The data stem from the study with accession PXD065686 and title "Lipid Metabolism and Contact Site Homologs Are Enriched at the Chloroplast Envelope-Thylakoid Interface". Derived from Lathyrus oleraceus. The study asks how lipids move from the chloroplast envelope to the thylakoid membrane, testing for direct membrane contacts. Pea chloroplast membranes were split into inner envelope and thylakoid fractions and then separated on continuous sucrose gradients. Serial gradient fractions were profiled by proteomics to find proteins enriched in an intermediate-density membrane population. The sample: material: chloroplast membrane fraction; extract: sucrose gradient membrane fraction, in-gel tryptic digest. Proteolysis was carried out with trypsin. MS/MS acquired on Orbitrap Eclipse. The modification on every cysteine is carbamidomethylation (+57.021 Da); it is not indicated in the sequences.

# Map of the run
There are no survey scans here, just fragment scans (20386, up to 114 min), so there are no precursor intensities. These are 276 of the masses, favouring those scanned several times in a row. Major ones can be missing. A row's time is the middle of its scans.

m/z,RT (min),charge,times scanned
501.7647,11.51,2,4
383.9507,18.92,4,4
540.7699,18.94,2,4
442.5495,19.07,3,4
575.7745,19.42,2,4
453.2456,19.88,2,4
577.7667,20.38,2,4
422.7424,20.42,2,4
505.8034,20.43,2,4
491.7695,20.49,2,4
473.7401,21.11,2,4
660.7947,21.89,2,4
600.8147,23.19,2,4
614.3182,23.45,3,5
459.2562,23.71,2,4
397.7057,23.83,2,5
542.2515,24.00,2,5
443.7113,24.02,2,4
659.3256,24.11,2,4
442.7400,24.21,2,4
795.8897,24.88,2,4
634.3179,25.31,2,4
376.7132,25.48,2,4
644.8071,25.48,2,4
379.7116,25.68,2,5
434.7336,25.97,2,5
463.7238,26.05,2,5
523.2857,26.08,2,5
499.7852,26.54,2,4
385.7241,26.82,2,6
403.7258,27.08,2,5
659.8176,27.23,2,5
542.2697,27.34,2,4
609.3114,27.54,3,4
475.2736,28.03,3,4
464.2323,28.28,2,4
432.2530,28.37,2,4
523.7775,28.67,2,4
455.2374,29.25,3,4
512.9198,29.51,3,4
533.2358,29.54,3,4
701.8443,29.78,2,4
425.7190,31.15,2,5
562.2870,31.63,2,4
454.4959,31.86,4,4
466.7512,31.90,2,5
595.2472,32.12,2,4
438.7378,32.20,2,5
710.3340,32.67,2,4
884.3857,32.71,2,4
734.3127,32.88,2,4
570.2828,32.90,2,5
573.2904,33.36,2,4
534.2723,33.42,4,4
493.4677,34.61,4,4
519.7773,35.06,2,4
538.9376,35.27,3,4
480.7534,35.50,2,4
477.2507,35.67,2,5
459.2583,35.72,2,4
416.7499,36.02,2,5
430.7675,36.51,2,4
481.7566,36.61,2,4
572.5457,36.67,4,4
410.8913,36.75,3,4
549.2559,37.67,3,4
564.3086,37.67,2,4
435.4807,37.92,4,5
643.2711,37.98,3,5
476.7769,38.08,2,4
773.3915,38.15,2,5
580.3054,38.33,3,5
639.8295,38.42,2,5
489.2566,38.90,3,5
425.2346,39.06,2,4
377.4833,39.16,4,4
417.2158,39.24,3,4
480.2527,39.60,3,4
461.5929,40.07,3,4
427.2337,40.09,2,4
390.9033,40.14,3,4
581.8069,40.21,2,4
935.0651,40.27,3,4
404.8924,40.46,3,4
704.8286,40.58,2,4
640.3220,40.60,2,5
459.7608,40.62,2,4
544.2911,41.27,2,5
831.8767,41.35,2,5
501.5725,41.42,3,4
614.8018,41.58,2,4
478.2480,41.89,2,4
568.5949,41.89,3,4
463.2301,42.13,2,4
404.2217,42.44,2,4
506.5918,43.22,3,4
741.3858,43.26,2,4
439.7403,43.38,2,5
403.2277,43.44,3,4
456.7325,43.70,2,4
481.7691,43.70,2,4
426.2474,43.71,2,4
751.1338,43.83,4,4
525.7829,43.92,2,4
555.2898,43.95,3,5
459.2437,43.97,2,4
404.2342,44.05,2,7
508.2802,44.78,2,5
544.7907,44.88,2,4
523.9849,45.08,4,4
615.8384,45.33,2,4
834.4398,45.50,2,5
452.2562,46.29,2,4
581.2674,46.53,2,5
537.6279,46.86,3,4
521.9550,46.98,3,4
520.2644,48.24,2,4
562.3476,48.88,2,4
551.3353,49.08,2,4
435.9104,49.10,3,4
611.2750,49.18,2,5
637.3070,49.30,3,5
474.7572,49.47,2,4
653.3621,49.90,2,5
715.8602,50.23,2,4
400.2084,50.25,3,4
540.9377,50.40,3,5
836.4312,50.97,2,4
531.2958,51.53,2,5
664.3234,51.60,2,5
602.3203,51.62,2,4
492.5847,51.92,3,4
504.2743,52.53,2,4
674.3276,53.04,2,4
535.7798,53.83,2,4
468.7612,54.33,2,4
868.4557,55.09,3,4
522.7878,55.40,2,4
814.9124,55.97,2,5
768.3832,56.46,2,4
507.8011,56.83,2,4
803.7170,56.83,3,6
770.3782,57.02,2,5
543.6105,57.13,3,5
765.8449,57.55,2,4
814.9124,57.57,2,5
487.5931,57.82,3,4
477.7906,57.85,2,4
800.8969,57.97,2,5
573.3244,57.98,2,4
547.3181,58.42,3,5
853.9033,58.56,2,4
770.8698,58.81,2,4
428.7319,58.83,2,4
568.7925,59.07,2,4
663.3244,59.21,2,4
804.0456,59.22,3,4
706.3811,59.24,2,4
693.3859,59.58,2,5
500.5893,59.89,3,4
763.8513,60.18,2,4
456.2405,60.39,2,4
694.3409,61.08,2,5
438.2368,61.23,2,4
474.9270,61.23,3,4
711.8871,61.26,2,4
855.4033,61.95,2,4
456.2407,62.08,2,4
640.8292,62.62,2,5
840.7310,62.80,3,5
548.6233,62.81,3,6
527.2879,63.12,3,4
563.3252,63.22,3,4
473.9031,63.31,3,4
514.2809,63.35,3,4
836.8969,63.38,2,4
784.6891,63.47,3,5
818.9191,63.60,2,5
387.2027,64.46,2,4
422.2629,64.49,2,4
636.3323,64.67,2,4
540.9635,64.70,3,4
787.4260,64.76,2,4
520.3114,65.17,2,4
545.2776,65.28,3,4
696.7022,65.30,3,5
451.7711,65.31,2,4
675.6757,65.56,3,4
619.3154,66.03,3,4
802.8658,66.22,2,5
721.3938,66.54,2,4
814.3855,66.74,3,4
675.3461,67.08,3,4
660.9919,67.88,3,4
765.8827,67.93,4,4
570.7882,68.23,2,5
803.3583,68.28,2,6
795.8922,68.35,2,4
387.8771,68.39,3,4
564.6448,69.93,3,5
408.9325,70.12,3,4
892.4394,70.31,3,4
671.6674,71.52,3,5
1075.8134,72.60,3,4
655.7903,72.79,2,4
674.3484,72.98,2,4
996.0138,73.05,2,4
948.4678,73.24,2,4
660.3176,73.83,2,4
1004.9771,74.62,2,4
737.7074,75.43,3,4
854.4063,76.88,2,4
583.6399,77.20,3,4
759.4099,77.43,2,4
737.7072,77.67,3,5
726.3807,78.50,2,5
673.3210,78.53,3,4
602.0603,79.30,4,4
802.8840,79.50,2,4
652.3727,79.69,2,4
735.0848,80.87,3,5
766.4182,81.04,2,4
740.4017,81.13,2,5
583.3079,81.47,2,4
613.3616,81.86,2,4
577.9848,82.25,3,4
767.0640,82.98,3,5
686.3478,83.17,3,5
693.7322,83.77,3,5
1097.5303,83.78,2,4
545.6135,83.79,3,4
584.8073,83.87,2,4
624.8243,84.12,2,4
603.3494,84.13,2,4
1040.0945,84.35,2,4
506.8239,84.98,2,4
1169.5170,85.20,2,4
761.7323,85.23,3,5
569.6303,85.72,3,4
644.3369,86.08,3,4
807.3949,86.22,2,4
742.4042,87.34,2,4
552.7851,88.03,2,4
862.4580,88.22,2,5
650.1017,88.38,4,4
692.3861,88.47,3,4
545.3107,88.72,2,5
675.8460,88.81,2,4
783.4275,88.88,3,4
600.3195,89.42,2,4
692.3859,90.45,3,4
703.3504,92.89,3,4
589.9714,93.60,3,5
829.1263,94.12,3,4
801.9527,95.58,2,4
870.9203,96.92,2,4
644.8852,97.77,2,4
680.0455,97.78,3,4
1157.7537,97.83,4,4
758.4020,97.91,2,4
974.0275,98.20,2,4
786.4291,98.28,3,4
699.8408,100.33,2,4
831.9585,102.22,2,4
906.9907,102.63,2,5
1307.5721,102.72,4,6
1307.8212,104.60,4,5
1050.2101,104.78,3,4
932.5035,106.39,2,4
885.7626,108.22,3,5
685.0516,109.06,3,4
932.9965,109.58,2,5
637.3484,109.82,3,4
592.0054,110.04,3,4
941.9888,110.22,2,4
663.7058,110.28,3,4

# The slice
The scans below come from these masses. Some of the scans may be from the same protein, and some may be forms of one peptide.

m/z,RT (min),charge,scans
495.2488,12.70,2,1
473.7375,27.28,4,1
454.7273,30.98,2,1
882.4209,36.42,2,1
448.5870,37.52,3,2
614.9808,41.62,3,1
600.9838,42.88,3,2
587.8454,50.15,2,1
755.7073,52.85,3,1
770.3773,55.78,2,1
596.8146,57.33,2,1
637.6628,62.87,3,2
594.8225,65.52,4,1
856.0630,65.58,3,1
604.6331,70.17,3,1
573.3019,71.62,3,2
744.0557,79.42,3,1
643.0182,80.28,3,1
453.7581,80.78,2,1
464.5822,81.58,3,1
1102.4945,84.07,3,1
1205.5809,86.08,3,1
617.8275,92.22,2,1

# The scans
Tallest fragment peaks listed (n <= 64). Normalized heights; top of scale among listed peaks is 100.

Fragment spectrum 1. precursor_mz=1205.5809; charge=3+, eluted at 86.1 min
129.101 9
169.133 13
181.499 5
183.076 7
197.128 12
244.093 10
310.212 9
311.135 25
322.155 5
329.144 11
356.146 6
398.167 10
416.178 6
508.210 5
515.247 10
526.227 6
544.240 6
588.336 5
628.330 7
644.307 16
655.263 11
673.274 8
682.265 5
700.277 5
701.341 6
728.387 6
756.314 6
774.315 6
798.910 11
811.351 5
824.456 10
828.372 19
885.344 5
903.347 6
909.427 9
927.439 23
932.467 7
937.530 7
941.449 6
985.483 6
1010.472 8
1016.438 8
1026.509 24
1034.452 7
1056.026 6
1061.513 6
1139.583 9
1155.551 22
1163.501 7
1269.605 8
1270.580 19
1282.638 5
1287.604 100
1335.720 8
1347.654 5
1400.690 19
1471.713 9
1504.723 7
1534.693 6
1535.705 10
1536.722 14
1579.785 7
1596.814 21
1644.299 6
Fragment matches: y5 588.336; y8 +ENT 932.467; y9 +E 1061.513; y11 +PE 1287.604; y11++ 644.307; y12 +L 1400.690; y14 +PV 1596.814; y14++ 798.910; y18++ 1056.026; b3 +EAQ 329.144; b4 +S 416.178; b5 +Q 544.240; b6 +E 673.274; b9 +TM[Oxidation]I 1034.452; b10 +E 1163.501; y2-H2O 244.093; y11-H2O 1269.605; y11-NH3 1270.580; y14-NH3 1579.785; y22-NH3++ 1282.638; b2-H2O 183.076; b3-H2O 311.135; b4-H2O 398.167; b5-H2O 526.227; b6-H2O 655.263; b7-H2O 756.314; b8-H2O 903.347; b9-H2O 1016.438; b20-H2O++ 1155.551; int. PV-CO 169.133; int. PV 197.128; int. PVL 310.212; int. PEE 356.146; int. KEEQ 515.247; int. PEEENT 700.277
Interpretation: EAQSQETM[Oxidation]IEEVLKEEQPVLPEEENTKVVEN
ID confidence: highly likely
Also possible: none
Source protein: Uncharacterized protein (KIW84_014266, A0A9D5BMM8)

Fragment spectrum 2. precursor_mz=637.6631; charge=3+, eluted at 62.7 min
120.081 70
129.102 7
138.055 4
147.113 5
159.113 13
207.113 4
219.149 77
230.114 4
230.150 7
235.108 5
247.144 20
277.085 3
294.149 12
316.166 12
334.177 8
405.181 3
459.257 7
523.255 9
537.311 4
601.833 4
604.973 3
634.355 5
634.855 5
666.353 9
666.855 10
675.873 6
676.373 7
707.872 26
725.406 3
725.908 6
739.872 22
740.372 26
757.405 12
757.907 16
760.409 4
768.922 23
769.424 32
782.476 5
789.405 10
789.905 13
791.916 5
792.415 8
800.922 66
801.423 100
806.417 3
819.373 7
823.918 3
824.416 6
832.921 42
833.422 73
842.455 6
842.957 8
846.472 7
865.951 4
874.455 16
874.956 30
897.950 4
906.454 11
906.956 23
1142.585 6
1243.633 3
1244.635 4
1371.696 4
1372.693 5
Fragment matches: y1 +K 147.113; y2 +M[Oxidation] 294.149; y4 +TQ 523.255; y7 +PLL 846.472; y9++ +AR 537.311; y10++ +E 601.833; y11++ +E 666.353; y12++ +M[Oxidation] 739.872; y13++ +V 789.405; y14++ +S 832.921; y15++ +F 906.454; b2 +VF 247.144; b3 +S 334.177; y1-H2O 129.102; y2-CH4SO 230.150; y3-NH3 405.181; y4-CH4SO 459.257; y7-CH4SO 782.476; y11-CH4SO++ 634.355; y12-CH4SO++ 707.872; y13-CH4SO++ 757.405; y14-CH4SO++ 800.922; y14-H2O++ 823.918; y14-NH3++ 824.416; y15-CH4SO++ 874.455; y15-NH3++ 897.950; b3-H2O 316.166; b12-NH3 1371.696; a2 219.149; imm F 120.081; y11-CH4SO++ M+1 634.855; y11++ M+1 666.855; y12++ M+1 740.372; y13-CH4SO++ M+1 757.907; y13++ M+1 789.905; y14-CH4SO++ M+1 801.423; y14++ M+1 833.422; y15-CH4SO++ M+1 874.956; y15++ M+1 906.956; b12-NH3 M+1 1372.693
Interpretation: VFSVM[Oxidation]EEARPLLTQM[Oxidation]K
ID confidence: almost certain
Also possible: none
Source protein: Protein TRIGALACTOSYLDIACYLGLYCEROL 2 (KIW84_020685, A0A9D5B2Y1)

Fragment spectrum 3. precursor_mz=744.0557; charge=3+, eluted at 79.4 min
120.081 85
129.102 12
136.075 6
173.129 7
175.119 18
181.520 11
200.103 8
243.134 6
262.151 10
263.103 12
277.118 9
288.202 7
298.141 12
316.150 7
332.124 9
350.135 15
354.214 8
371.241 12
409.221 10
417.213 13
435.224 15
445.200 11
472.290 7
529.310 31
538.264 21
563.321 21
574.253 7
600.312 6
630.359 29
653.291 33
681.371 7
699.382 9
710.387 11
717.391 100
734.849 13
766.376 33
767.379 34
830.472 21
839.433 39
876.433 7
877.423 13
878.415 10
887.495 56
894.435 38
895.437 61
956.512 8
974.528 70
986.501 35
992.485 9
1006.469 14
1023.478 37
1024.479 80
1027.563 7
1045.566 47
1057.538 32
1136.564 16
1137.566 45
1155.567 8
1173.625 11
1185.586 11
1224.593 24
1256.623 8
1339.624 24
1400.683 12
Fragment matches: y1 +R 175.119; y3 +PV 371.241; y4 +T 472.290; y5 +G 529.310; y6 +T 630.359; y7 +S 717.391; y8 +I 830.472; y9 +G 887.495; y10 +S 974.528; y11 +A 1045.566; y12 +Q 1173.625; b5 563.321; b6 +F 710.387; b7 +E 839.433; b8 +F 986.501; b9 +A 1057.538; b10 +Q 1185.586; b11 +A 1256.623; b13 +SG 1400.683; y3-NH3 354.214; y7-H2O 699.382; y10-H2O 956.512; y11-H2O 1027.563; int. AQ 200.103; int. FE 277.118; int. YTAV 435.224; imm F 120.081; imm Y 136.075
Interpretation: KYTAVFEFAQASGISTGTPVR
ID confidence: almost certain
Also possible: none
Source protein: Protein TRIGALACTOSYLDIACYLGLYCEROL 2 (KIW84_020685, A0A9D5B2Y1)
Likely also present: FDSLEQLDEFSR [z=2] - y2 262.151; b2 263.103; b3 350.135; y3 409.221; y4 538.264; y5 653.291; y6 766.376; y7 894.435; y8 1023.478; y9 1136.564

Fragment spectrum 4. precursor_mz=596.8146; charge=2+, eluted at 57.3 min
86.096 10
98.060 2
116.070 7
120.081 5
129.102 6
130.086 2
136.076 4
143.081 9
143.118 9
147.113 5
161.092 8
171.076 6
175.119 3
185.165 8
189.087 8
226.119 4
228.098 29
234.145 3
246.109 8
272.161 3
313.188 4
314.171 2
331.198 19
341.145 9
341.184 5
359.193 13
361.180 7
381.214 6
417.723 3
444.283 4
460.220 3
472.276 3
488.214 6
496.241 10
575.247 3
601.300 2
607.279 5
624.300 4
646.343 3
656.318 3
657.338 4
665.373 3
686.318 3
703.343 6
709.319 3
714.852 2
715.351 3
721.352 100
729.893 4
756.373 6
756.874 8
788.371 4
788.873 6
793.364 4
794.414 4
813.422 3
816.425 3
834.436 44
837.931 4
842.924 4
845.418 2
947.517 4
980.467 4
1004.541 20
Fragment matches: y1 +K 147.113; y2 +S 234.145; y3 +F 381.214; y4 +D 496.241; y5 +Q 624.300; y6 +P 721.352; y6++ 361.180; y7 +L 834.436; y7++ 417.723; y8 +I 947.517; y9 +G 1004.541; b2 +ST 189.087; b3 +G 246.109; b4 +I 359.193; b5 +L 472.276; y1-H2O 129.102; y1-NH3 130.086; y5-NH3 607.279; y6-H2O 703.343; y7-H2O 816.425; b2-H2O 171.076; b3-H2O 228.098; b4-H2O 341.184; a2 161.092; a4 331.198; a5 444.283; int. PQ 226.119; int. TGI 272.161; int. PQD 341.145; int. PQDF 488.214; int. PQDFS 575.247; imm L/I 86.096; imm F 120.081
Interpretation: STGILPQDFSK
ID confidence: almost certain
Also possible: none
Source protein: Uncharacterized protein (KIW84_024060, A0A9D5BBX0)

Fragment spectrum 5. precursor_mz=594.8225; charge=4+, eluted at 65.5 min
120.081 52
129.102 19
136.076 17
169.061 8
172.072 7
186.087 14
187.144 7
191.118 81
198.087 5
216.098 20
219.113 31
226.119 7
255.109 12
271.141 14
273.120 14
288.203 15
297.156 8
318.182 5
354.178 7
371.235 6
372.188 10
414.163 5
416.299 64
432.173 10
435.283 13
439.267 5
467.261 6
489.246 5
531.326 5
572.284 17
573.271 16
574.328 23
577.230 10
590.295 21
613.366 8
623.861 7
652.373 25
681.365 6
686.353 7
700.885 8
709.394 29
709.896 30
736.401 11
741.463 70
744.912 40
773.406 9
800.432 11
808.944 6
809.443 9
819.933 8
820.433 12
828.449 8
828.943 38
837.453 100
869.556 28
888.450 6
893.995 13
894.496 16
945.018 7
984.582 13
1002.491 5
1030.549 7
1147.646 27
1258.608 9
Fragment matches: y3 +LRK 416.299; y4 +D 531.326; y6 +PL 741.463; y6++ 371.235; y7 +K 869.556; y7++ 435.283; y8 +D 984.582; y9 +Y 1147.646; y9++ 574.328; y10++ +V 623.861; y11++ +G 652.373; y12++ +N 709.394; y13++ +A 744.912; y14++ +Q 808.944; y15++ +G 837.453; y16++ +I 893.995; b2 +AF 219.113; b3 +V 318.182; b5 +GN 489.246; b6 +T 590.295; b9 +IGQ 888.450; y1-H2O 129.102; y12-NH3++ 700.885; y13-NH3++ 736.401; y14-NH3++ 800.432; y15-H2O++ 828.449; y15-NH3++ 828.943; b6-H2O 572.284; b6-NH3 573.271; b7-NH3 686.353; a2 191.118; int. GN 172.072; int. GQ 186.087; int. NT-H2O 198.087; int. NT 216.098; int. GNT-H2O 255.109; int. VGN 271.141; int. GNT 273.120; int. VGNT 372.188; imm F 120.081; imm Y 136.076; y12++ M+1 709.896; y14++ M+1 809.443; y16++ M+1 894.496
Interpretation: AFVGNTIGQANGVYDKPLDLRK
ID confidence: almost certain
Also possible: none
Source protein: Thylakoid lumenal 17.4 kDa protein (KIW84_052352, A0A9D4WPU8)

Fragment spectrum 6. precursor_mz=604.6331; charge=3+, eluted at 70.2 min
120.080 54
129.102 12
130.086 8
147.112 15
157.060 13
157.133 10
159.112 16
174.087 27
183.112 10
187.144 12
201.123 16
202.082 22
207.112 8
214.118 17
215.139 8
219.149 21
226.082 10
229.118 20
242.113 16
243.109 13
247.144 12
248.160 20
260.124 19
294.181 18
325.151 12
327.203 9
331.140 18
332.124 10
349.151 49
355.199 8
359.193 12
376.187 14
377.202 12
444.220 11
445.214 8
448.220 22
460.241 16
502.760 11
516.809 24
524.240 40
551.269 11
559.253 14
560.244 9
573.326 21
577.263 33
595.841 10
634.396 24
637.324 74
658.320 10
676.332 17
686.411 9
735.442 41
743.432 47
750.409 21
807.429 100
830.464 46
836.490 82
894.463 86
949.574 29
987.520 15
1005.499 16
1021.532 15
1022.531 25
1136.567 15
Fragment matches: y1 +K 147.112; y2 +T 248.160; y3 +E 377.202; y4 +M[Oxidation] 524.240; y5 +L 637.324; y6 +L 750.409; y7 +G 807.429; y8 +S 894.463; y10 +NQ 1136.567; b2 +NS 202.082; b3 +F 349.151; b4 +V 448.220; b5 +E 577.263; b6 +V 676.332; y1-H2O 129.102; y1-NH3 130.086; y3-H2O 359.193; y4-CH4SO 460.241; y5-CH4SO 573.326; y6-CH4SO 686.411; y7-CH4SO 743.432; y8-CH4SO 830.464; y9-NH3 1005.499; y9-H2O++ 502.760; b3-H2O 331.140; b3-NH3 332.124; b5-H2O 559.253; b6-H2O 658.320; a2 174.087; int. VE-CO 201.123; int. VN 214.118; int. FV-CO 219.149; int. VE 229.118; int. NQ 243.109; int. FV 247.144; int. FVE 376.187; imm F 120.080
Interpretation: NSFVEVNQSGLLM[Oxidation]ETK
ID confidence: almost certain
Also possible: none
Source protein: Protein TRIGALACTOSYLDIACYLGLYCEROL 2 (KIW84_020685, A0A9D5B2Y1)
Likely also present: TGTLTTGGLIFK [z=2] - b3 260.124; y2 294.181; y6 634.396; y7 735.442; y8 836.490; y9 949.574

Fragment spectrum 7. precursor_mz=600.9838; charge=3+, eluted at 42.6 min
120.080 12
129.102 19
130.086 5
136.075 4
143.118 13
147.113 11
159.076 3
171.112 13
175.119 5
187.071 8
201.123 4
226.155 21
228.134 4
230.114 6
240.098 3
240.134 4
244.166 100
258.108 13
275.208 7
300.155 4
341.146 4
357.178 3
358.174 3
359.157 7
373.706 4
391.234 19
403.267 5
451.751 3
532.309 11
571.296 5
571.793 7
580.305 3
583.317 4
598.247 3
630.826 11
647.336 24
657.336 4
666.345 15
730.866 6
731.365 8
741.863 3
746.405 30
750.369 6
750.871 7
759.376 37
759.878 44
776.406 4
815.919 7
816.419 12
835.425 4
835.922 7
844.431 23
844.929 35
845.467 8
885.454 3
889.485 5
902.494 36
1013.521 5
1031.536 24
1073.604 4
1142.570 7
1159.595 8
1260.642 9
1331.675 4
Fragment matches: nothing assigned
Interpretation: no peptide assigned

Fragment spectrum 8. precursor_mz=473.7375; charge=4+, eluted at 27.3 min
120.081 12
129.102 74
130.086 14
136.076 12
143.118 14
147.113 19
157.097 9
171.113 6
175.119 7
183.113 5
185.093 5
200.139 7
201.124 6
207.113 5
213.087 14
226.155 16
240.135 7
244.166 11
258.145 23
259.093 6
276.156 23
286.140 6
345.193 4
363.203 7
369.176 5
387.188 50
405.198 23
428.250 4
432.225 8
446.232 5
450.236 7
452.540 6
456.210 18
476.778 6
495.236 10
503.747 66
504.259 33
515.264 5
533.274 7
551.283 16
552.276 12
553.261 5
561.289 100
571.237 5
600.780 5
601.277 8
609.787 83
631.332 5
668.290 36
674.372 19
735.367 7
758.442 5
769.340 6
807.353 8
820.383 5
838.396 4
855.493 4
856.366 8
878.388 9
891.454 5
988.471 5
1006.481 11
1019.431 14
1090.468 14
Fragment matches: y1 +K 147.113; y2 +E 276.156; y3 +E 405.198; y5 +GV 561.289; y6 +L 674.372; b2 +KA 200.139; b3 +Y 363.203; b4 +S 450.236; b5 +T 551.283; b8 +PKD 891.454; b8++ 446.232; b9 +D 1006.481; b9++ 503.747; b10++ +P 552.276; b11++ +D 609.787; y1-H2O 129.102; y1-NH3 130.086; y2-H2O 258.145; y3-H2O 387.188; y15-NH3++ 838.396; b2-NH3 183.113; b3-H2O 345.193; b4-H2O 432.225; b5-H2O 533.274; b9-H2O 988.471; b9-NH3++ 495.236; b11-H2O++ 600.780; b11-NH3++ 601.277; b14-H2O++ 735.367; int. LG-CO 143.118; int. GV 157.097; int. LG 171.113; int. DP-CO 185.093; int. DP 213.087; int. PK 226.155; int. EE 259.093; int. STP 286.140; int. PKDD 456.210; int. PKDDP 553.261; int. PKDDPD 668.290; imm Y 136.076
Interpretation: KAYSTPKDDPDLGVEEK
ID confidence: almost certain
Also possible: none
Source protein: Ascorbate transporter (KIW84_045294, A0A9D4XMV0)

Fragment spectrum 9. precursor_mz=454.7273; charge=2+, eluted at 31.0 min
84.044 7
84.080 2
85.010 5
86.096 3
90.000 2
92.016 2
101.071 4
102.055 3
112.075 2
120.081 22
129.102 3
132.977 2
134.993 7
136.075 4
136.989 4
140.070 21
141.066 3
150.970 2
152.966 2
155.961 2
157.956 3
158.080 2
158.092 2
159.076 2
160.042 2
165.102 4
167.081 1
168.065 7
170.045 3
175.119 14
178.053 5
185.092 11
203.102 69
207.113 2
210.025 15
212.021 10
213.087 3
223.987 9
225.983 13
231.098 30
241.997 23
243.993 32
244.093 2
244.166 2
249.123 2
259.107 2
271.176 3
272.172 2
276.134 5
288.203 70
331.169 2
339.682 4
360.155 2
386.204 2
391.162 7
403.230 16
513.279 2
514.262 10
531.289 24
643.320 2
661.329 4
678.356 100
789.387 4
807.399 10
Fragment matches: y1 +R 175.119; y2 +L 288.203; y3 +D 403.230; y4 +Q 531.289; y5 +F 678.356; y5++ 339.682; y6 +E 807.399; b2 +TE 231.098; y1-NH3 158.092; y2-NH3 271.176; y3-NH3 386.204; y4-H2O 513.279; y4-NH3 514.262; y5-NH3 661.329; y5-NH3++ 331.169; y6-H2O 789.387; b2-H2O 213.087; b3-H2O 360.155; a2 203.102; int. QD 244.093; int. FQ 276.134; int. FQD 391.162; imm E-H2O 84.044; imm L/I 86.096; imm Q 101.071; imm E 102.055; imm F 120.081
Interpretation: TEFQDLR
ID confidence: almost certain
Also possible: none
Source protein: Uncharacterized protein (KIW84_014266, A0A9D5BMM8)

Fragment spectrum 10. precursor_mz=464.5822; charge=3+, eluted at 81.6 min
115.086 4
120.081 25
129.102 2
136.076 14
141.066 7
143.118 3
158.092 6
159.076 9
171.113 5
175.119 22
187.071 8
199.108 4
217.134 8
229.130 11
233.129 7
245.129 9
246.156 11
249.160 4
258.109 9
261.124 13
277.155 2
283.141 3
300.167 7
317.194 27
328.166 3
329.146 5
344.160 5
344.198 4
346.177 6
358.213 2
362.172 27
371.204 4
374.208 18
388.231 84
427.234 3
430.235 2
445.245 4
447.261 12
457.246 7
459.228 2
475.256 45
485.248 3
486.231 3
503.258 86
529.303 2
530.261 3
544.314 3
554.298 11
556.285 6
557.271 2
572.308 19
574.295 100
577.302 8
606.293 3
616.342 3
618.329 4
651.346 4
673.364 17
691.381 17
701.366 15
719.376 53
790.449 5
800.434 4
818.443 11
Fragment matches: y1 +R 175.119; y2 +A 246.156; y3 +A 317.194; y4 +A 388.231; y5 +D 503.258; y6 +A 574.295; y7 +V 673.364; b2 +TP 199.108; b3 +Y 362.172; b4 +L 475.256; b5 +P 572.308; b6 +F 719.376; b7 +V 818.443; y1-NH3 158.092; y2-NH3 229.130; y3-NH3 300.167; y4-NH3 371.204; y5-H2O 485.248; y5-NH3 486.231; y6-H2O 556.285; y6-NH3 557.271; b3-H2O 344.160; b4-H2O 457.246; b5-H2O 554.298; b6-H2O 701.366; b7-H2O 800.434; a2 171.113; a4 447.261; a5 544.314; a6 691.381; a7 790.449; int. AD-CO 159.076; int. AD 187.071; int. PF-CO 217.134; int. PY-CO 233.129; int. PF 245.129; int. YL-CO 249.160; int. ADA 258.109; int. PY 261.124; int. YL 277.155; int. ADAA 329.146; int. PFV 344.198; int. LPF 358.213; int. PYL 374.208; int. PFVAD 530.261; int. PYLPF 618.329; imm F 120.081; imm Y 136.076
Interpretation: TPYLPFVADAAAR
ID confidence: almost certain
Also possible: none
Source protein: Protein TIC 20 (KIW84_033405, A0A9D5B326)

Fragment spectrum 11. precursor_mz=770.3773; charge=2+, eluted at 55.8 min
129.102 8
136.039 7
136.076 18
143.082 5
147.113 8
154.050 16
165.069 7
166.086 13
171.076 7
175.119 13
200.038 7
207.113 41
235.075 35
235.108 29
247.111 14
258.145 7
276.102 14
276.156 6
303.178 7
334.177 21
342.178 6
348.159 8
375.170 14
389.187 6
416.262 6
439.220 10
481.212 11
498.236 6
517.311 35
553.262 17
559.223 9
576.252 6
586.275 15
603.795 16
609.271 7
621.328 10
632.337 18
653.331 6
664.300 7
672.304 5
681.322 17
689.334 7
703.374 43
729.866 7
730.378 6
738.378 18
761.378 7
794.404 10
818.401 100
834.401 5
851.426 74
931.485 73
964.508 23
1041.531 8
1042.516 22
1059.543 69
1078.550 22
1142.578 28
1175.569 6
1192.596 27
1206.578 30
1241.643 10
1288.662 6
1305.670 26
Fragment matches: y1 +R 175.119; y2 +Q 303.178; y3 +L 416.262; y4 +T 517.311; y5 +D 632.337; y6 +A 703.374; y7 +D 818.401; y8 +L 931.485; y9 +Q 1059.543; y10 +M[Oxidation] 1206.578; y10++ 603.795; y11++ +V 653.331; b2 +AY 235.108; b3 +V 334.177; b4 +M[Oxidation] 481.212; b5 +Q 609.271; y9-H2O 1041.531; y9-NH3 1042.516; y10-CH4SO 1142.578; y11-CH4SO 1241.643; y11-CH4SO++ 621.328; a2 207.113; prec-CH4SO++ 738.378; prec-H2O++ 761.378; int. VM[Oxidation] 247.111; int. M[Oxidation]Q 276.102; int. VM[Oxidation]Q 375.170; int. M[Oxidation]QL 389.187; imm Y 136.076
Interpretation: AYVM[Oxidation]QLDADTLQR
ID confidence: almost certain
Also possible: none
Source protein: Uncharacterized protein (KIW84_024060, A0A9D5BBX0)
Likely also present: SM[Oxidation]LNNLGLQNYEK [z=2] - y1 147.113; b2 235.075; y2 276.156; b3 348.159; y3 439.220; y4 553.262; y5 681.322; b6 689.334; y6 794.404; y7 851.426; y8 964.508; y9 1078.550; y10 1192.596

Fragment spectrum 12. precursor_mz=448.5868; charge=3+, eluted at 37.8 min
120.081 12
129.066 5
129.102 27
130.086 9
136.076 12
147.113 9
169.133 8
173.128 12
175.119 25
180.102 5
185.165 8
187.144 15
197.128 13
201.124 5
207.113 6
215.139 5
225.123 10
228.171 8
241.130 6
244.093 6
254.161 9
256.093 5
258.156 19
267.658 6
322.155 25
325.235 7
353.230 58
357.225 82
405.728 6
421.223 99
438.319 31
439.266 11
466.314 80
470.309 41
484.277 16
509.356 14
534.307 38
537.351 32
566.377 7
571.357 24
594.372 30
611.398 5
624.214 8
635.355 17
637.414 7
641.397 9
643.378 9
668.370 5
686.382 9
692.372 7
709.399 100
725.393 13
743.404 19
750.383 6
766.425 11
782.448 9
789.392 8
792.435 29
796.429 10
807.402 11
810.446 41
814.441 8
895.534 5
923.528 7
Fragment matches: y1 +R 175.119; y2 +M[Oxidation] 322.155; y3 +V 421.223; y4 +L 534.307; y4++ 267.658; y5 +T 635.355; y6 +D 750.383; y7 +G 807.402; b2 +RP 254.161; b3 +V 353.230; b4 +I 466.314; b5 +A 537.351; b6 +G 594.372; b7 +D 709.399; b8 +T 810.446; b8++ 405.728; b9 +L 923.528; y2-CH4SO 258.156; y3-CH4SO 357.225; y4-CH4SO 470.309; y5-CH4SO 571.357; y6-CH4SO 686.382; y7-CH4SO 743.404; y7-H2O 789.392; y8-CH4SO 814.441; b7-NH3 692.372; b8-H2O 792.435; a3 325.235; a4 438.319; a5 509.356; a6 566.377; a8 782.448; a9 895.534; int. AG 129.066; int. PV-CO 169.133; int. TL-CO 187.144; int. PV 197.128; int. TL 215.139; int. AGD 244.093
Interpretation: RPVIAGDTLVM[Oxidation]R
ID confidence: almost certain
Also possible: none
Source protein: 3-hydroxyacyl-[acyl-carrier-protein] dehydratase (KIW84_072486, A0A9D4VLV9)

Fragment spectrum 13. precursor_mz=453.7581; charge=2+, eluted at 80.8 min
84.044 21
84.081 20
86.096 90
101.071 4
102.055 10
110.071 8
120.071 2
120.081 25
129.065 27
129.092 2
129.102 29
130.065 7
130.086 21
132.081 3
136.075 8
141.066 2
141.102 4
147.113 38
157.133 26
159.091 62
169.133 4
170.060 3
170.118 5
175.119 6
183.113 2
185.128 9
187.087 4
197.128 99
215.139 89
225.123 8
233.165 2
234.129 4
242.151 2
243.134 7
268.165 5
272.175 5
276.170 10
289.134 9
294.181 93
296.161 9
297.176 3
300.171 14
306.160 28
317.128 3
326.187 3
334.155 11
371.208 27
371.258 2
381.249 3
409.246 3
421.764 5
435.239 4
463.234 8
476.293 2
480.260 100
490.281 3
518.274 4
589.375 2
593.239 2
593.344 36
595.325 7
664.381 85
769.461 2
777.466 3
Fragment matches: y1 +K 147.113; y2 +F 294.181; y3 +W 480.260; y4 +L 593.344; y4++ 297.176; y5 +A 664.381; y6 +I 777.466; b2 +EI 243.134; y1-H2O 129.102; y1-NH3 130.086; y2-H2O 276.170; y3-NH3 463.234; b2-H2O 225.123; b3-H2O 296.161; b4-H2O 409.246; b5-H2O 595.325; a1 102.055; a2 215.139; int. IA-CO 157.133; int. IA 185.128; int. LW-CO 272.175; int. LW 300.171; int. WF-CO 306.160; int. WF 334.155; int. ALW 371.208; int. ALWF 518.274; imm E-H2O 84.044; imm K-NH3 84.081; imm L/I 86.096; imm F 120.081; imm W 159.091
Interpretation: EIALWFK
ID confidence: almost certain
Also possible: none
Source protein: Nucleoside diphosphate kinase 2, chloroplastic (NDPK2, P47923)

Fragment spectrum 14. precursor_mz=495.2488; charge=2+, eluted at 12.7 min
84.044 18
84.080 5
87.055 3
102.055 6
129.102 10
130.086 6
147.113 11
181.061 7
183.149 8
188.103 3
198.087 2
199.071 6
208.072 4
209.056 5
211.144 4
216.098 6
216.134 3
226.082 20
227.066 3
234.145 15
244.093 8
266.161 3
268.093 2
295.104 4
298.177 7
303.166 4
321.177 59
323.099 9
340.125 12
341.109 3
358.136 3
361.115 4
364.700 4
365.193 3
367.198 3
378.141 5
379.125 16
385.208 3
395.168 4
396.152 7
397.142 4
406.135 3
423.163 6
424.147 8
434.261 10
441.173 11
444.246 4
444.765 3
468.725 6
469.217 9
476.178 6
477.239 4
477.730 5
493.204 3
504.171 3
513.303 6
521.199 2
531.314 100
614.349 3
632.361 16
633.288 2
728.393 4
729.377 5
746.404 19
Fragment matches: y1 +K 147.113; y2 +S 234.145; y3 +S 321.177; y4 +I 434.261; y5 +P 531.314; y5++ 266.161; y6 +T 632.361; y7 +N 746.404; b2 +EN 244.093; b3 +N 358.136; y1-H2O 129.102; y1-NH3 130.086; y2-H2O 216.134; y3-H2O 303.166; y5-H2O 513.303; y6-H2O 614.349; y7-H2O 728.393; y7-NH3 729.377; y7-H2O++ 364.700; y7-NH3++ 365.193; b2-H2O 226.082; b2-NH3 227.066; b3-H2O 340.125; b3-NH3 341.109; b4-H2O 441.173; a1 102.055; a2 216.098; int. PI-CO 183.149; int. PI 211.144; int. PIS 298.177; int. PISS 385.208; imm E-H2O 84.044; imm K-NH3 84.080; imm N 87.055
Interpretation: ENNTPISSK
ID confidence: almost certain
Also possible: none
Source protein: Uncharacterized protein (KIW84_014266, A0A9D5BMM8)

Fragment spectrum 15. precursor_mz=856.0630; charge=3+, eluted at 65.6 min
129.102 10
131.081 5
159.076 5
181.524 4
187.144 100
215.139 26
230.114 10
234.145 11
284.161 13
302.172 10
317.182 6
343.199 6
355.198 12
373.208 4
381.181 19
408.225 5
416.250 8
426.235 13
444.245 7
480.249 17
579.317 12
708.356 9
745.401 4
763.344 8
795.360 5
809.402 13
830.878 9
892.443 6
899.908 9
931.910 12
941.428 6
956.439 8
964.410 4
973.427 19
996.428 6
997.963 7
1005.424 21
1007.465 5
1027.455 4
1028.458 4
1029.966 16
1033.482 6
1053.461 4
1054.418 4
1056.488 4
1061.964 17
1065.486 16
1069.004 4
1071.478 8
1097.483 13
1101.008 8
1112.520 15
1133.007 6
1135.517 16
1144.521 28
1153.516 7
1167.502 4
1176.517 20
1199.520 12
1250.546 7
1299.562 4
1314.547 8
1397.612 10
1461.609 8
Fragment matches: y2 +SK 234.145; y8 956.439; y9 +D 1071.478; y11 +GA 1199.520; y12 +D 1314.547; y13 +F 1461.609; y14++ +K 795.360; y15++ +A 830.878; y17++ +SD 931.910; y18++ +M[Oxidation] 1005.424; y19++ +L 1061.964; y20++ +A 1097.483; y21++ +A 1133.007; y22++ +S 1176.517; b2 +TL 215.139; b3 +S 302.172; b4 +A 373.208; b5 +A 444.245; y1-H2O 129.102; y9-H2O 1053.461; y18-CH4SO++ 973.427; y18-H2O++ 996.428; y19-CH4SO++ 1029.966; y20-CH4SO++ 1065.486; y21-CH4SO++ 1101.008; y22-CH4SO++ 1144.521; y22-H2O++ 1167.502; b3-H2O 284.161; b4-H2O 355.198; b5-H2O 426.235; b20-NH3++ 1027.455; a2 187.144; a5 416.250; int. SA-CO 131.081; int. SA 159.076; int. SAA 230.114; int. LSAA 343.199
Interpretation: TLSAALM[Oxidation]SDAKFDGADMTEVVM[Dioxidation]SK
ID confidence: about even
Also possible: TLSAALM[Oxidation]SDAKFDGADM[Dioxidation]TEVVMSK [about even]
Localization is not certain.
Source protein: Thylakoid lumenal 17.4 kDa protein (KIW84_052352, A0A9D4WPU8)

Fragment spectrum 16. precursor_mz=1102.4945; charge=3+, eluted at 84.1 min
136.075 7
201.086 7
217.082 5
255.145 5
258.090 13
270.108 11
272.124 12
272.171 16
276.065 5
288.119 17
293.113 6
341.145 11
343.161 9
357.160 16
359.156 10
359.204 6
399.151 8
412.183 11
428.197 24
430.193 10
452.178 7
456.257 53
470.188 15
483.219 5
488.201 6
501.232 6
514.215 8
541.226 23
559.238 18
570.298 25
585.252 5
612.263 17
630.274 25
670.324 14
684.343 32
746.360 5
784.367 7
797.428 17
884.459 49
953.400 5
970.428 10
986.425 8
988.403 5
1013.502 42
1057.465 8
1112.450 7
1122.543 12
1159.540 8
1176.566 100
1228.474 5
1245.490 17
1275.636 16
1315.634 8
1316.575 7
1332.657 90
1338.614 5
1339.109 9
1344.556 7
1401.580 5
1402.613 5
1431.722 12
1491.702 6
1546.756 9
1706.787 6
Fragment matches: y2 +PR 272.171; y3 +S 359.204; y4 +P 456.257; y5 +N 570.298; y6 +N 684.343; y7 +L 797.428; y8 +S 884.459; y9 +E 1013.502; y10 +Y 1176.566; y11 +V 1275.636; y12 +G 1332.657; y13 +V 1431.722; y14 +D 1546.756; y15 +C 1706.787; y24++ 1338.614; b2 +EA 201.086; b3 +S 288.119; b5 +EA 488.201; b6 +A 559.238; b7 +A 630.274; b10 +PCV 986.425; b11 +A 1057.465; y2-NH3 255.145; y10-NH3 1159.540; y12-NH3 1315.634; b3-H2O 270.108; b4-H2O 399.151; b5-H2O 470.188; b6-H2O 541.226; b7-H2O 612.263; int. SE 217.082; int. PC 258.090; int. EAA 272.124; int. CD 276.065; int. YE 293.113; int. EAAA 343.161; int. PCV 357.160; int. ASEA 359.156; int. APCV 428.197; int. PCVALE 670.324; imm Y 136.075; y24++ M+1 1339.109
Interpretation: EASEAAAPCVALENGECDVGVYESLNNPSPR
ID confidence: almost certain
Also possible: none
Source protein: Urease accessory protein UreH-like transmembrane domain-containing protein (KIW84_050049, A0A9D4WK56)

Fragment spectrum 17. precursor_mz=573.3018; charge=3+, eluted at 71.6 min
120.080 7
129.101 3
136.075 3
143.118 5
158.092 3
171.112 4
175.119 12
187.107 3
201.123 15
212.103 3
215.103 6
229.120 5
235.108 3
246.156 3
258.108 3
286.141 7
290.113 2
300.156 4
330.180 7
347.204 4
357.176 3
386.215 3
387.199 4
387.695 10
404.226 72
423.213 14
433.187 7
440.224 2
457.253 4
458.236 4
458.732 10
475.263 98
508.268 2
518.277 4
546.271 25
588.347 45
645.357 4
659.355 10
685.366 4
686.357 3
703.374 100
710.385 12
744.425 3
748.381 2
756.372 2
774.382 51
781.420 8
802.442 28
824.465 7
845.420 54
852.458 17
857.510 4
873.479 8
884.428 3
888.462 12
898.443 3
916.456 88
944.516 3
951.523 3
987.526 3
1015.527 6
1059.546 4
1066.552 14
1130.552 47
Fragment matches: y1 +R 175.119; y2 +A 246.156; y3 +T 347.204; y4 +G 404.226; y5 +A 475.263; y6 +I 588.347; y7 +D 703.374; y8 +V 802.442; y9 +A 873.479; y10 +A 944.516; y11 +D 1059.546; b3 +REM[Oxidation] 433.187; b4 +I 546.271; b5 +L 659.355; b5++ 330.180; b6 +D 774.382; b6++ 387.695; b7 +A 845.420; b7++ 423.213; b8 +A 916.456; b8++ 458.732; b9 +V 1015.527; b9++ 508.268; b10 +D 1130.552; b13++ +IAG 686.357; y1-NH3 158.092; y4-H2O 386.215; y4-NH3 387.199; y5-H2O 457.253; y5-NH3 458.236; y7-H2O 685.366; b6-CH4SO 710.385; b6-H2O 756.372; b7-CH4SO 781.420; b8-CH4SO 852.458; b8-H2O 898.443; b9-CH4SO 951.523; b10-CH4SO 1066.552; a4 518.277; a8 888.462; a9 987.526; int. AV-CO 143.118; int. AV 171.112; int. VD-CO 187.107; int. LD-CO 201.123; int. VD 215.103; int. LD 229.120; int. DAA 258.108; int. AVD 286.141; int. LDA 300.156; int. DAAV 357.176
Interpretation: REM[Oxidation]ILDAAVDIAGTAR
ID confidence: almost certain
Also possible: none
Source protein: Water stress and hypersensitive response domain-containing protein (KIW84_074402, A0A9D5A0G8)

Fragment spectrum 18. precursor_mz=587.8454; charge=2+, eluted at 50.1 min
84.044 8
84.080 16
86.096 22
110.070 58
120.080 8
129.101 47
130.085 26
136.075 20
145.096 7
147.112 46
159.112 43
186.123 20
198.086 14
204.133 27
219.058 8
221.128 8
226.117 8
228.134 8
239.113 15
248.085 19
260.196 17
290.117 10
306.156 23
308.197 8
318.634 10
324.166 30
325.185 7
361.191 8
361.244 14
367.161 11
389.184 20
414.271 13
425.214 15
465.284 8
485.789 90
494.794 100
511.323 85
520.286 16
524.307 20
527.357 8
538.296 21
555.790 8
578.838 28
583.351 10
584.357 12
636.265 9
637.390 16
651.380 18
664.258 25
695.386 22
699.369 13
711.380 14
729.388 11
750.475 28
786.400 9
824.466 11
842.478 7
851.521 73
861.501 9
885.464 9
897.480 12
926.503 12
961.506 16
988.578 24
Fragment matches: y1 +K 147.112; y2 +L 260.196; y3 +T 361.244; y4 +Y 524.307; y5 +I 637.390; y6 +L 750.475; y7 +T 851.521; y8 +H 988.578; y8++ 494.794; b3 +SVH 324.166; b4 +T 425.214; b5 +L 538.296; b6 +I 651.380; y1-H2O 129.101; y1-NH3 130.085; y8-H2O++ 485.789; b3-H2O 306.156; b5-H2O 520.286; b8-H2O 897.480; a2 159.112; prec-H2O++ 578.838; int. HT 239.113; int. HTLI 465.284; imm K-NH3 84.080; imm L/I 86.096; imm H 110.070; imm Y 136.075
Interpretation: SVHTLIYTLK
ID confidence: almost certain
Also possible: none
Source protein: Protein TRIGALACTOSYLDIACYLGLYCEROL 2 (KIW84_020685, A0A9D5B2Y1)

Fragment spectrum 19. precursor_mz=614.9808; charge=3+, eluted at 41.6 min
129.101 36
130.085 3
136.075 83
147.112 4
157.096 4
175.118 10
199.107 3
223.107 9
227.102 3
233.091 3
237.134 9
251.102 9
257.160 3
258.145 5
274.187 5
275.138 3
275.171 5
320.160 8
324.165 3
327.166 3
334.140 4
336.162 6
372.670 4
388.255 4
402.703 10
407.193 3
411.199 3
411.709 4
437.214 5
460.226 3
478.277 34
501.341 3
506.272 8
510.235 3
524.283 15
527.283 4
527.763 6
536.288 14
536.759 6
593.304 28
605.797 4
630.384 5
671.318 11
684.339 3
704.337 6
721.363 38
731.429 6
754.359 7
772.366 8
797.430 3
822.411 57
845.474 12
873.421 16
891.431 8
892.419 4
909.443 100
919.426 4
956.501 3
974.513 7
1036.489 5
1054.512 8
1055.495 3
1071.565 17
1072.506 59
Fragment matches: y1 +K 147.112; y2 +Q 275.171; y3 +I 388.255; y4 +L 501.341; y5 +E 630.384; y6 +T 731.429; y7 +N 845.474; y8 +E 974.513; y9 +P 1071.565; y9++ 536.288; b2 +VH 237.134; b3 +S 324.165; b4 +S 411.199; b5 +I 524.283; b6 +M[Oxidation] 671.318; b6++ 336.162; b7 +T 772.366; y1-H2O 129.101; y1-NH3 130.085; y2-H2O 257.160; y2-NH3 258.145; y8-H2O 956.501; y9-H2O++ 527.283; b5-H2O 506.272; b7-H2O 754.359
Interpretation: VHSSIM[Oxidation]TPENTELIQK
ID confidence: almost certain
Also possible: none
Source protein: Protein TRIGALACTOSYLDIACYLGLYCEROL 2 (KIW84_020685, A0A9D5B2Y1)
Likely also present: GVYSTQDGFVR [z=2] - b2 157.096; y1 175.118; y2 274.187; b3 320.160; b4 407.193; y4 478.277; y5 593.304; y6 721.363; y7 822.411; y8 909.443; y9 1072.506

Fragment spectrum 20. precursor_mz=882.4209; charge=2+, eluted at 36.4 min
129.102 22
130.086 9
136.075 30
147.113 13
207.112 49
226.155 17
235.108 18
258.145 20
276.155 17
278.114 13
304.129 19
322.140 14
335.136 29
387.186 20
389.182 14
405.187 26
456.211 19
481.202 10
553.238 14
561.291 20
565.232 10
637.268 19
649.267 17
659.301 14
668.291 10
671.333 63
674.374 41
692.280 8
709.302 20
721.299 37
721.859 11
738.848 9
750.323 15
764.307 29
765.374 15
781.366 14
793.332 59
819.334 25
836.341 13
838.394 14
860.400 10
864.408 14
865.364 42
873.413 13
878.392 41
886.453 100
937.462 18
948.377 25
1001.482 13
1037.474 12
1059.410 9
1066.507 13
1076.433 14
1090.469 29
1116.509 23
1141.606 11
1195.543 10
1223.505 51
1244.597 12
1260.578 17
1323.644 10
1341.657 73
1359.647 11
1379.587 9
Relative to scan 8, the neutral mass is about 128.09 Da lighter. Recurring here: scan 8's y1, y2, y5 and y6. Moved by the same mass: scan 8's b3 to 235.108 (b2 here), b4 to 322.140 (b3 here), b9 to 878.392 (b8 here).
Fragment matches: y1 +K 147.113; y2 +E 276.155; y5 +GVE 561.291; y6 +L 674.374; y8 +PD 886.453; y9 +D 1001.482; y10 +D 1116.509; y11 +K 1244.597; y12 +P 1341.657; y12++ 671.333; y13++ +T 721.859; y14++ +S 765.374; b2 +AY 235.108; b3 +S 322.140; b8 878.392; b10 +PD 1090.469; b12 +LG 1260.578; b13 +V 1359.647; y1-H2O 129.102; y1-NH3 130.086; y2-H2O 258.145; y3-H2O 387.186; y12-H2O 1323.644; y15-NH3++ 838.394; b3-H2O 304.129; a2 207.112; prec-H2O++ 873.413; int. PK 226.155; int. PKDD 456.211; int. PKDDPD 668.291; imm Y 136.075
Interpretation: AYSTPKDDPDLGVEEK
ID confidence: almost certain
Also possible: none
Source protein: Ascorbate transporter (KIW84_045294, A0A9D4XMV0)

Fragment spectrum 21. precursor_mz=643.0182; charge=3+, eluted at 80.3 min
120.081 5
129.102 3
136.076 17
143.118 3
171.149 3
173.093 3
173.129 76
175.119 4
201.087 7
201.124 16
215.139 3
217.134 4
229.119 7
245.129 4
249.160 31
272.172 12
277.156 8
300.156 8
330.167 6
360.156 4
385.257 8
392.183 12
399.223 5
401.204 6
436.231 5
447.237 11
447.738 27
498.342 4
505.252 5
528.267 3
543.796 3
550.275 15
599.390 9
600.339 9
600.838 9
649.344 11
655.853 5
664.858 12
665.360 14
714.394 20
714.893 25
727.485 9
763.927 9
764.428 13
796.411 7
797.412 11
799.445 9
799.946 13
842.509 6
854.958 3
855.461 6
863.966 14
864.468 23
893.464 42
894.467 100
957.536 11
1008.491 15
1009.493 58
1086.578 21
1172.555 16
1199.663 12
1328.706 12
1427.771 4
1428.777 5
Fragment matches: y1 +R 175.119; y2 +P 272.172; y3 +I 385.257; y4 +I 498.342; y5 +T 599.390; y6 +K 727.485; y7 +D 842.509; y8 +D 957.536; y9 +E 1086.578; y9++ 543.796; y10 +I 1199.663; y10++ 600.339; y11 +E 1328.706; y11++ 664.858; y12 +V 1427.771; y12++ 714.394; y13++ +V 763.927; y14++ +A 799.445; y15++ +E 863.966; b2 +SI 201.124; b3 +E 330.167; b4 +A 401.204; y11-H2O++ 655.853; y15-H2O++ 854.958; y15-NH3++ 855.461; a2 173.129; int. EAV 300.156; int. EAVV 399.223; y10++ M+1 600.838; y11++ M+1 665.360; y12++ M+1 714.893; y13++ M+1 764.428; y14++ M+1 799.946; y15++ M+1 864.468; y12 M+1 1428.777
Interpretation: SIEAVVEIEDDKTIIPR
ID confidence: almost certain
Also possible: none
Source protein: Protein TRIGALACTOSYLDIACYLGLYCEROL 2 (KIW84_020685, A0A9D5B2Y1)

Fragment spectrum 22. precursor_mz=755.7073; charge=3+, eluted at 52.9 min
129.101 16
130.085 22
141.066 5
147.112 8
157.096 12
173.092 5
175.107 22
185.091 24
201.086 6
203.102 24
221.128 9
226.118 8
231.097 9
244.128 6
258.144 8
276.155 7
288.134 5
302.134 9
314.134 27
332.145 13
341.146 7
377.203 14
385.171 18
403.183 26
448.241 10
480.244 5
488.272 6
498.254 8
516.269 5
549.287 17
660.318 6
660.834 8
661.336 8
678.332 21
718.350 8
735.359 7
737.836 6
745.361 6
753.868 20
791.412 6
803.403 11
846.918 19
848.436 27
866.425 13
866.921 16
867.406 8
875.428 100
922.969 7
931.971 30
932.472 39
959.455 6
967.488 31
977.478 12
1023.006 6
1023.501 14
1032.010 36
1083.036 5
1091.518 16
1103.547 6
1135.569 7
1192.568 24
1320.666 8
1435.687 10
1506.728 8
Fragment matches: y1 +K 147.112; y2 +E 276.155; y3 +T 377.203; y4 +A 448.241; y5 +T 549.287; y6 +E 678.332; y7 +I 791.412; y8 +G 848.436; y9 +E 977.478; y10 +N 1091.518; y11 +T 1192.568; y12 +K 1320.666; y12++ 660.834; y13 +D 1435.687; y13++ 718.350; y14 +A 1506.728; y14++ 753.868; y15++ +V 803.403; y16++ +S 846.918; y17++ +G 875.428; y18++ +L 931.971; y19++ +A 967.488; y20++ +E 1032.010; b2 +TT 203.102; b3 +E 332.145; b4 +A 403.183; b5 +L 516.269; b7 +GS 660.318; y1-H2O 129.101; y1-NH3 130.085; y2-H2O 258.144; y14-NH3++ 745.361; y17-H2O++ 866.425; y17-NH3++ 866.921; y18-H2O++ 922.969; y20-H2O++ 1023.006; y20-NH3++ 1023.501; b2-H2O 185.091; b3-H2O 314.134; b4-H2O 385.171; b5-H2O 498.254; a2 175.107; a5 488.272; int. TA 173.092; int. EA 201.086; int. TE 231.097; int. DK 244.128; int. TEA 302.134; y12++ M+1 661.336; y18++ M+1 932.472
Interpretation: TTEALGSVADKTNEGIETATEK
ID confidence: almost certain
Also possible: none
Source protein: Uncharacterized protein (KIW84_015423, A0A9D5H0J3)

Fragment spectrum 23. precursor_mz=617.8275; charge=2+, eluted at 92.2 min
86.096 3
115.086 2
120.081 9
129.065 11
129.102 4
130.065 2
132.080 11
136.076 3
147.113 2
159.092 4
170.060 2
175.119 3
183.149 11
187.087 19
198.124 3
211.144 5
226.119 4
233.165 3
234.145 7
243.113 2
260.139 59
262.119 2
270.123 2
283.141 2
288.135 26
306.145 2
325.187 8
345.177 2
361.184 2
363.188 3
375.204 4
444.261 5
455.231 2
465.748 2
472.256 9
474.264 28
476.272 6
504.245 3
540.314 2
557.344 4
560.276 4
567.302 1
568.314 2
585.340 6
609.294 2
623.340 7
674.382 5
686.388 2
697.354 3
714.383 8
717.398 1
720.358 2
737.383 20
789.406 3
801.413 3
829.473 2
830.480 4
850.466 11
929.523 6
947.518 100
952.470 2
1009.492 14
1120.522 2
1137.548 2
Fragment matches: y1 +K 147.113; y2 +S 234.145; y3 +E 363.188; y4 +L 476.272; y5 +F 623.340; y6 +N 737.383; y7 +L 850.466; y8 +P 947.518; y8++ 474.264; y9++ +W 567.302; b2 +TW 288.135; y1-H2O 129.102; y3-H2O 345.177; y6-NH3 720.358; y8-NH3++ 465.748; b2-H2O 270.123; a2 260.139; int. PL-CO 183.149; int. PL 211.144; int. NF 262.119; int. PLN 325.187; int. LNF 375.204; int. PLNF 472.256; int. NFLE 504.245; int. PLNFL 585.340; int. PLNFLE 714.383; imm L/I 86.096; imm F 120.081; imm W 159.092
Interpretation: TWPLNFLESK
ID confidence: almost certain
Also possible: none
Source protein: Cardiolipin synthase N-terminal domain-containing protein (KIW84_053073, A0A9D4WS54)

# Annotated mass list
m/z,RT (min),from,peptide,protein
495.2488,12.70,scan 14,ENNTPISSK,Uncharacterized protein (A0A9D5BMM8)
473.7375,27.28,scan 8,KAYSTPKDDPDLGVEEK,Ascorbate transporter (A0A9D4XMV0)
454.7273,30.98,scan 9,TEFQDLR,Uncharacterized protein (A0A9D5BMM8)
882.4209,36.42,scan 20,AYSTPKDDPDLGVEEK,Ascorbate transporter (A0A9D4XMV0)
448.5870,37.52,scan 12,RPVIAGDTLVM[Oxidation]R,3-hydroxyacyl-[acyl-carrier-protein] dehydratase (A0A9D4VLV9)
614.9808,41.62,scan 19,VHSSIM[Oxidation]TPENTELIQK,Protein TRIGALACTOSYLDIACYLGLYCEROL 2 (A0A9D5B2Y1)
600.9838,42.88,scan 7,no label,-
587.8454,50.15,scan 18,SVHTLIYTLK,Protein TRIGALACTOSYLDIACYLGLYCEROL 2 (A0A9D5B2Y1)
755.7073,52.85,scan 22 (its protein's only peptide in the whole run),TTEALGSVADKTNEGIETATEK,Uncharacterized protein (A0A9D5H0J3) (rests on one peptide)
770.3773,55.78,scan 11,AYVM[Oxidation]QLDADTLQR,Uncharacterized protein (A0A9D5BBX0)
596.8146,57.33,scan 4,STGILPQDFSK,Uncharacterized protein (A0A9D5BBX0)
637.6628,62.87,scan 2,VFSVM[Oxidation]EEARPLLTQM[Oxidation]K,Protein TRIGALACTOSYLDIACYLGLYCEROL 2 (A0A9D5B2Y1)
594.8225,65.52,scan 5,AFVGNTIGQANGVYDKPLDLRK,Thylakoid lumenal 17.4 kDa protein (A0A9D4WPU8)
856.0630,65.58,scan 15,TLSAALM[Oxidation]SDAKFDGADMTEVVM[Dioxidation]SK (site uncertain),Thylakoid lumenal 17.4 kDa protein (A0A9D4WPU8)
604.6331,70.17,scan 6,NSFVEVNQSGLLM[Oxidation]ETK,Protein TRIGALACTOSYLDIACYLGLYCEROL 2 (A0A9D5B2Y1)
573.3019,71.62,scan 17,REM[Oxidation]ILDAAVDIAGTAR,Water stress and hypersensitive response domain-containing protein (A0A9D5A0G8)
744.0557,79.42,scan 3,KYTAVFEFAQASGISTGTPVR,Protein TRIGALACTOSYLDIACYLGLYCEROL 2 (A0A9D5B2Y1)
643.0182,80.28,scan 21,SIEAVVEIEDDKTIIPR,Protein TRIGALACTOSYLDIACYLGLYCEROL 2 (A0A9D5B2Y1)
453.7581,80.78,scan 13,EIALWFK,NDPK2
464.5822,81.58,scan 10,TPYLPFVADAAAR,Protein TIC 20 (A0A9D5B326)
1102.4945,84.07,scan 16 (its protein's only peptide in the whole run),EASEAAAPCVALENGECDVGVYESLNNPSPR,Urease accessory protein UreH-like transmembrane domain-containing protein (A0A9D4WK56) (rests on one peptide)
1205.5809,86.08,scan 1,EAQSQETM[Oxidation]IEEVLKEEQPVLPEEENTKVVEN,Uncharacterized protein (A0A9D5BMM8)
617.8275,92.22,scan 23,TWPLNFLESK,Cardiolipin synthase N-terminal domain-containing protein (A0A9D4WS54)

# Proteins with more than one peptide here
- Scans 1, 9 and 14: 3 peptides of Uncharacterized protein (KIW84_014266, A0A9D5BMM8). These scans cover residues 47-55, 111-117 and 145-175 of its 175 residues.
- Scans 2, 3, 6, 18, 19 and 21: 6 peptides of Protein TRIGALACTOSYLDIACYLGLYCEROL 2 (KIW84_020685, A0A9D5B2Y1). These scans cover residues 129-149, 167-199, 270-285 and 324-349 of its 387 residues.
- Scans 4 and 11: 2 peptides of Uncharacterized protein (KIW84_024060, A0A9D5BBX0). These scans cover residues 258-268 and 316-328 of its 407 residues.
- Scans 5 and 15: 2 peptides of Thylakoid lumenal 17.4 kDa protein (KIW84_052352, A0A9D4WPU8). These scans cover residues 100-121 and 135-158 of its 241 residues.
- Scans 8 and 20: 2 peptides of Ascorbate transporter (KIW84_045294, A0A9D4XMV0). These scans cover residues 356-372 of its 588 residues.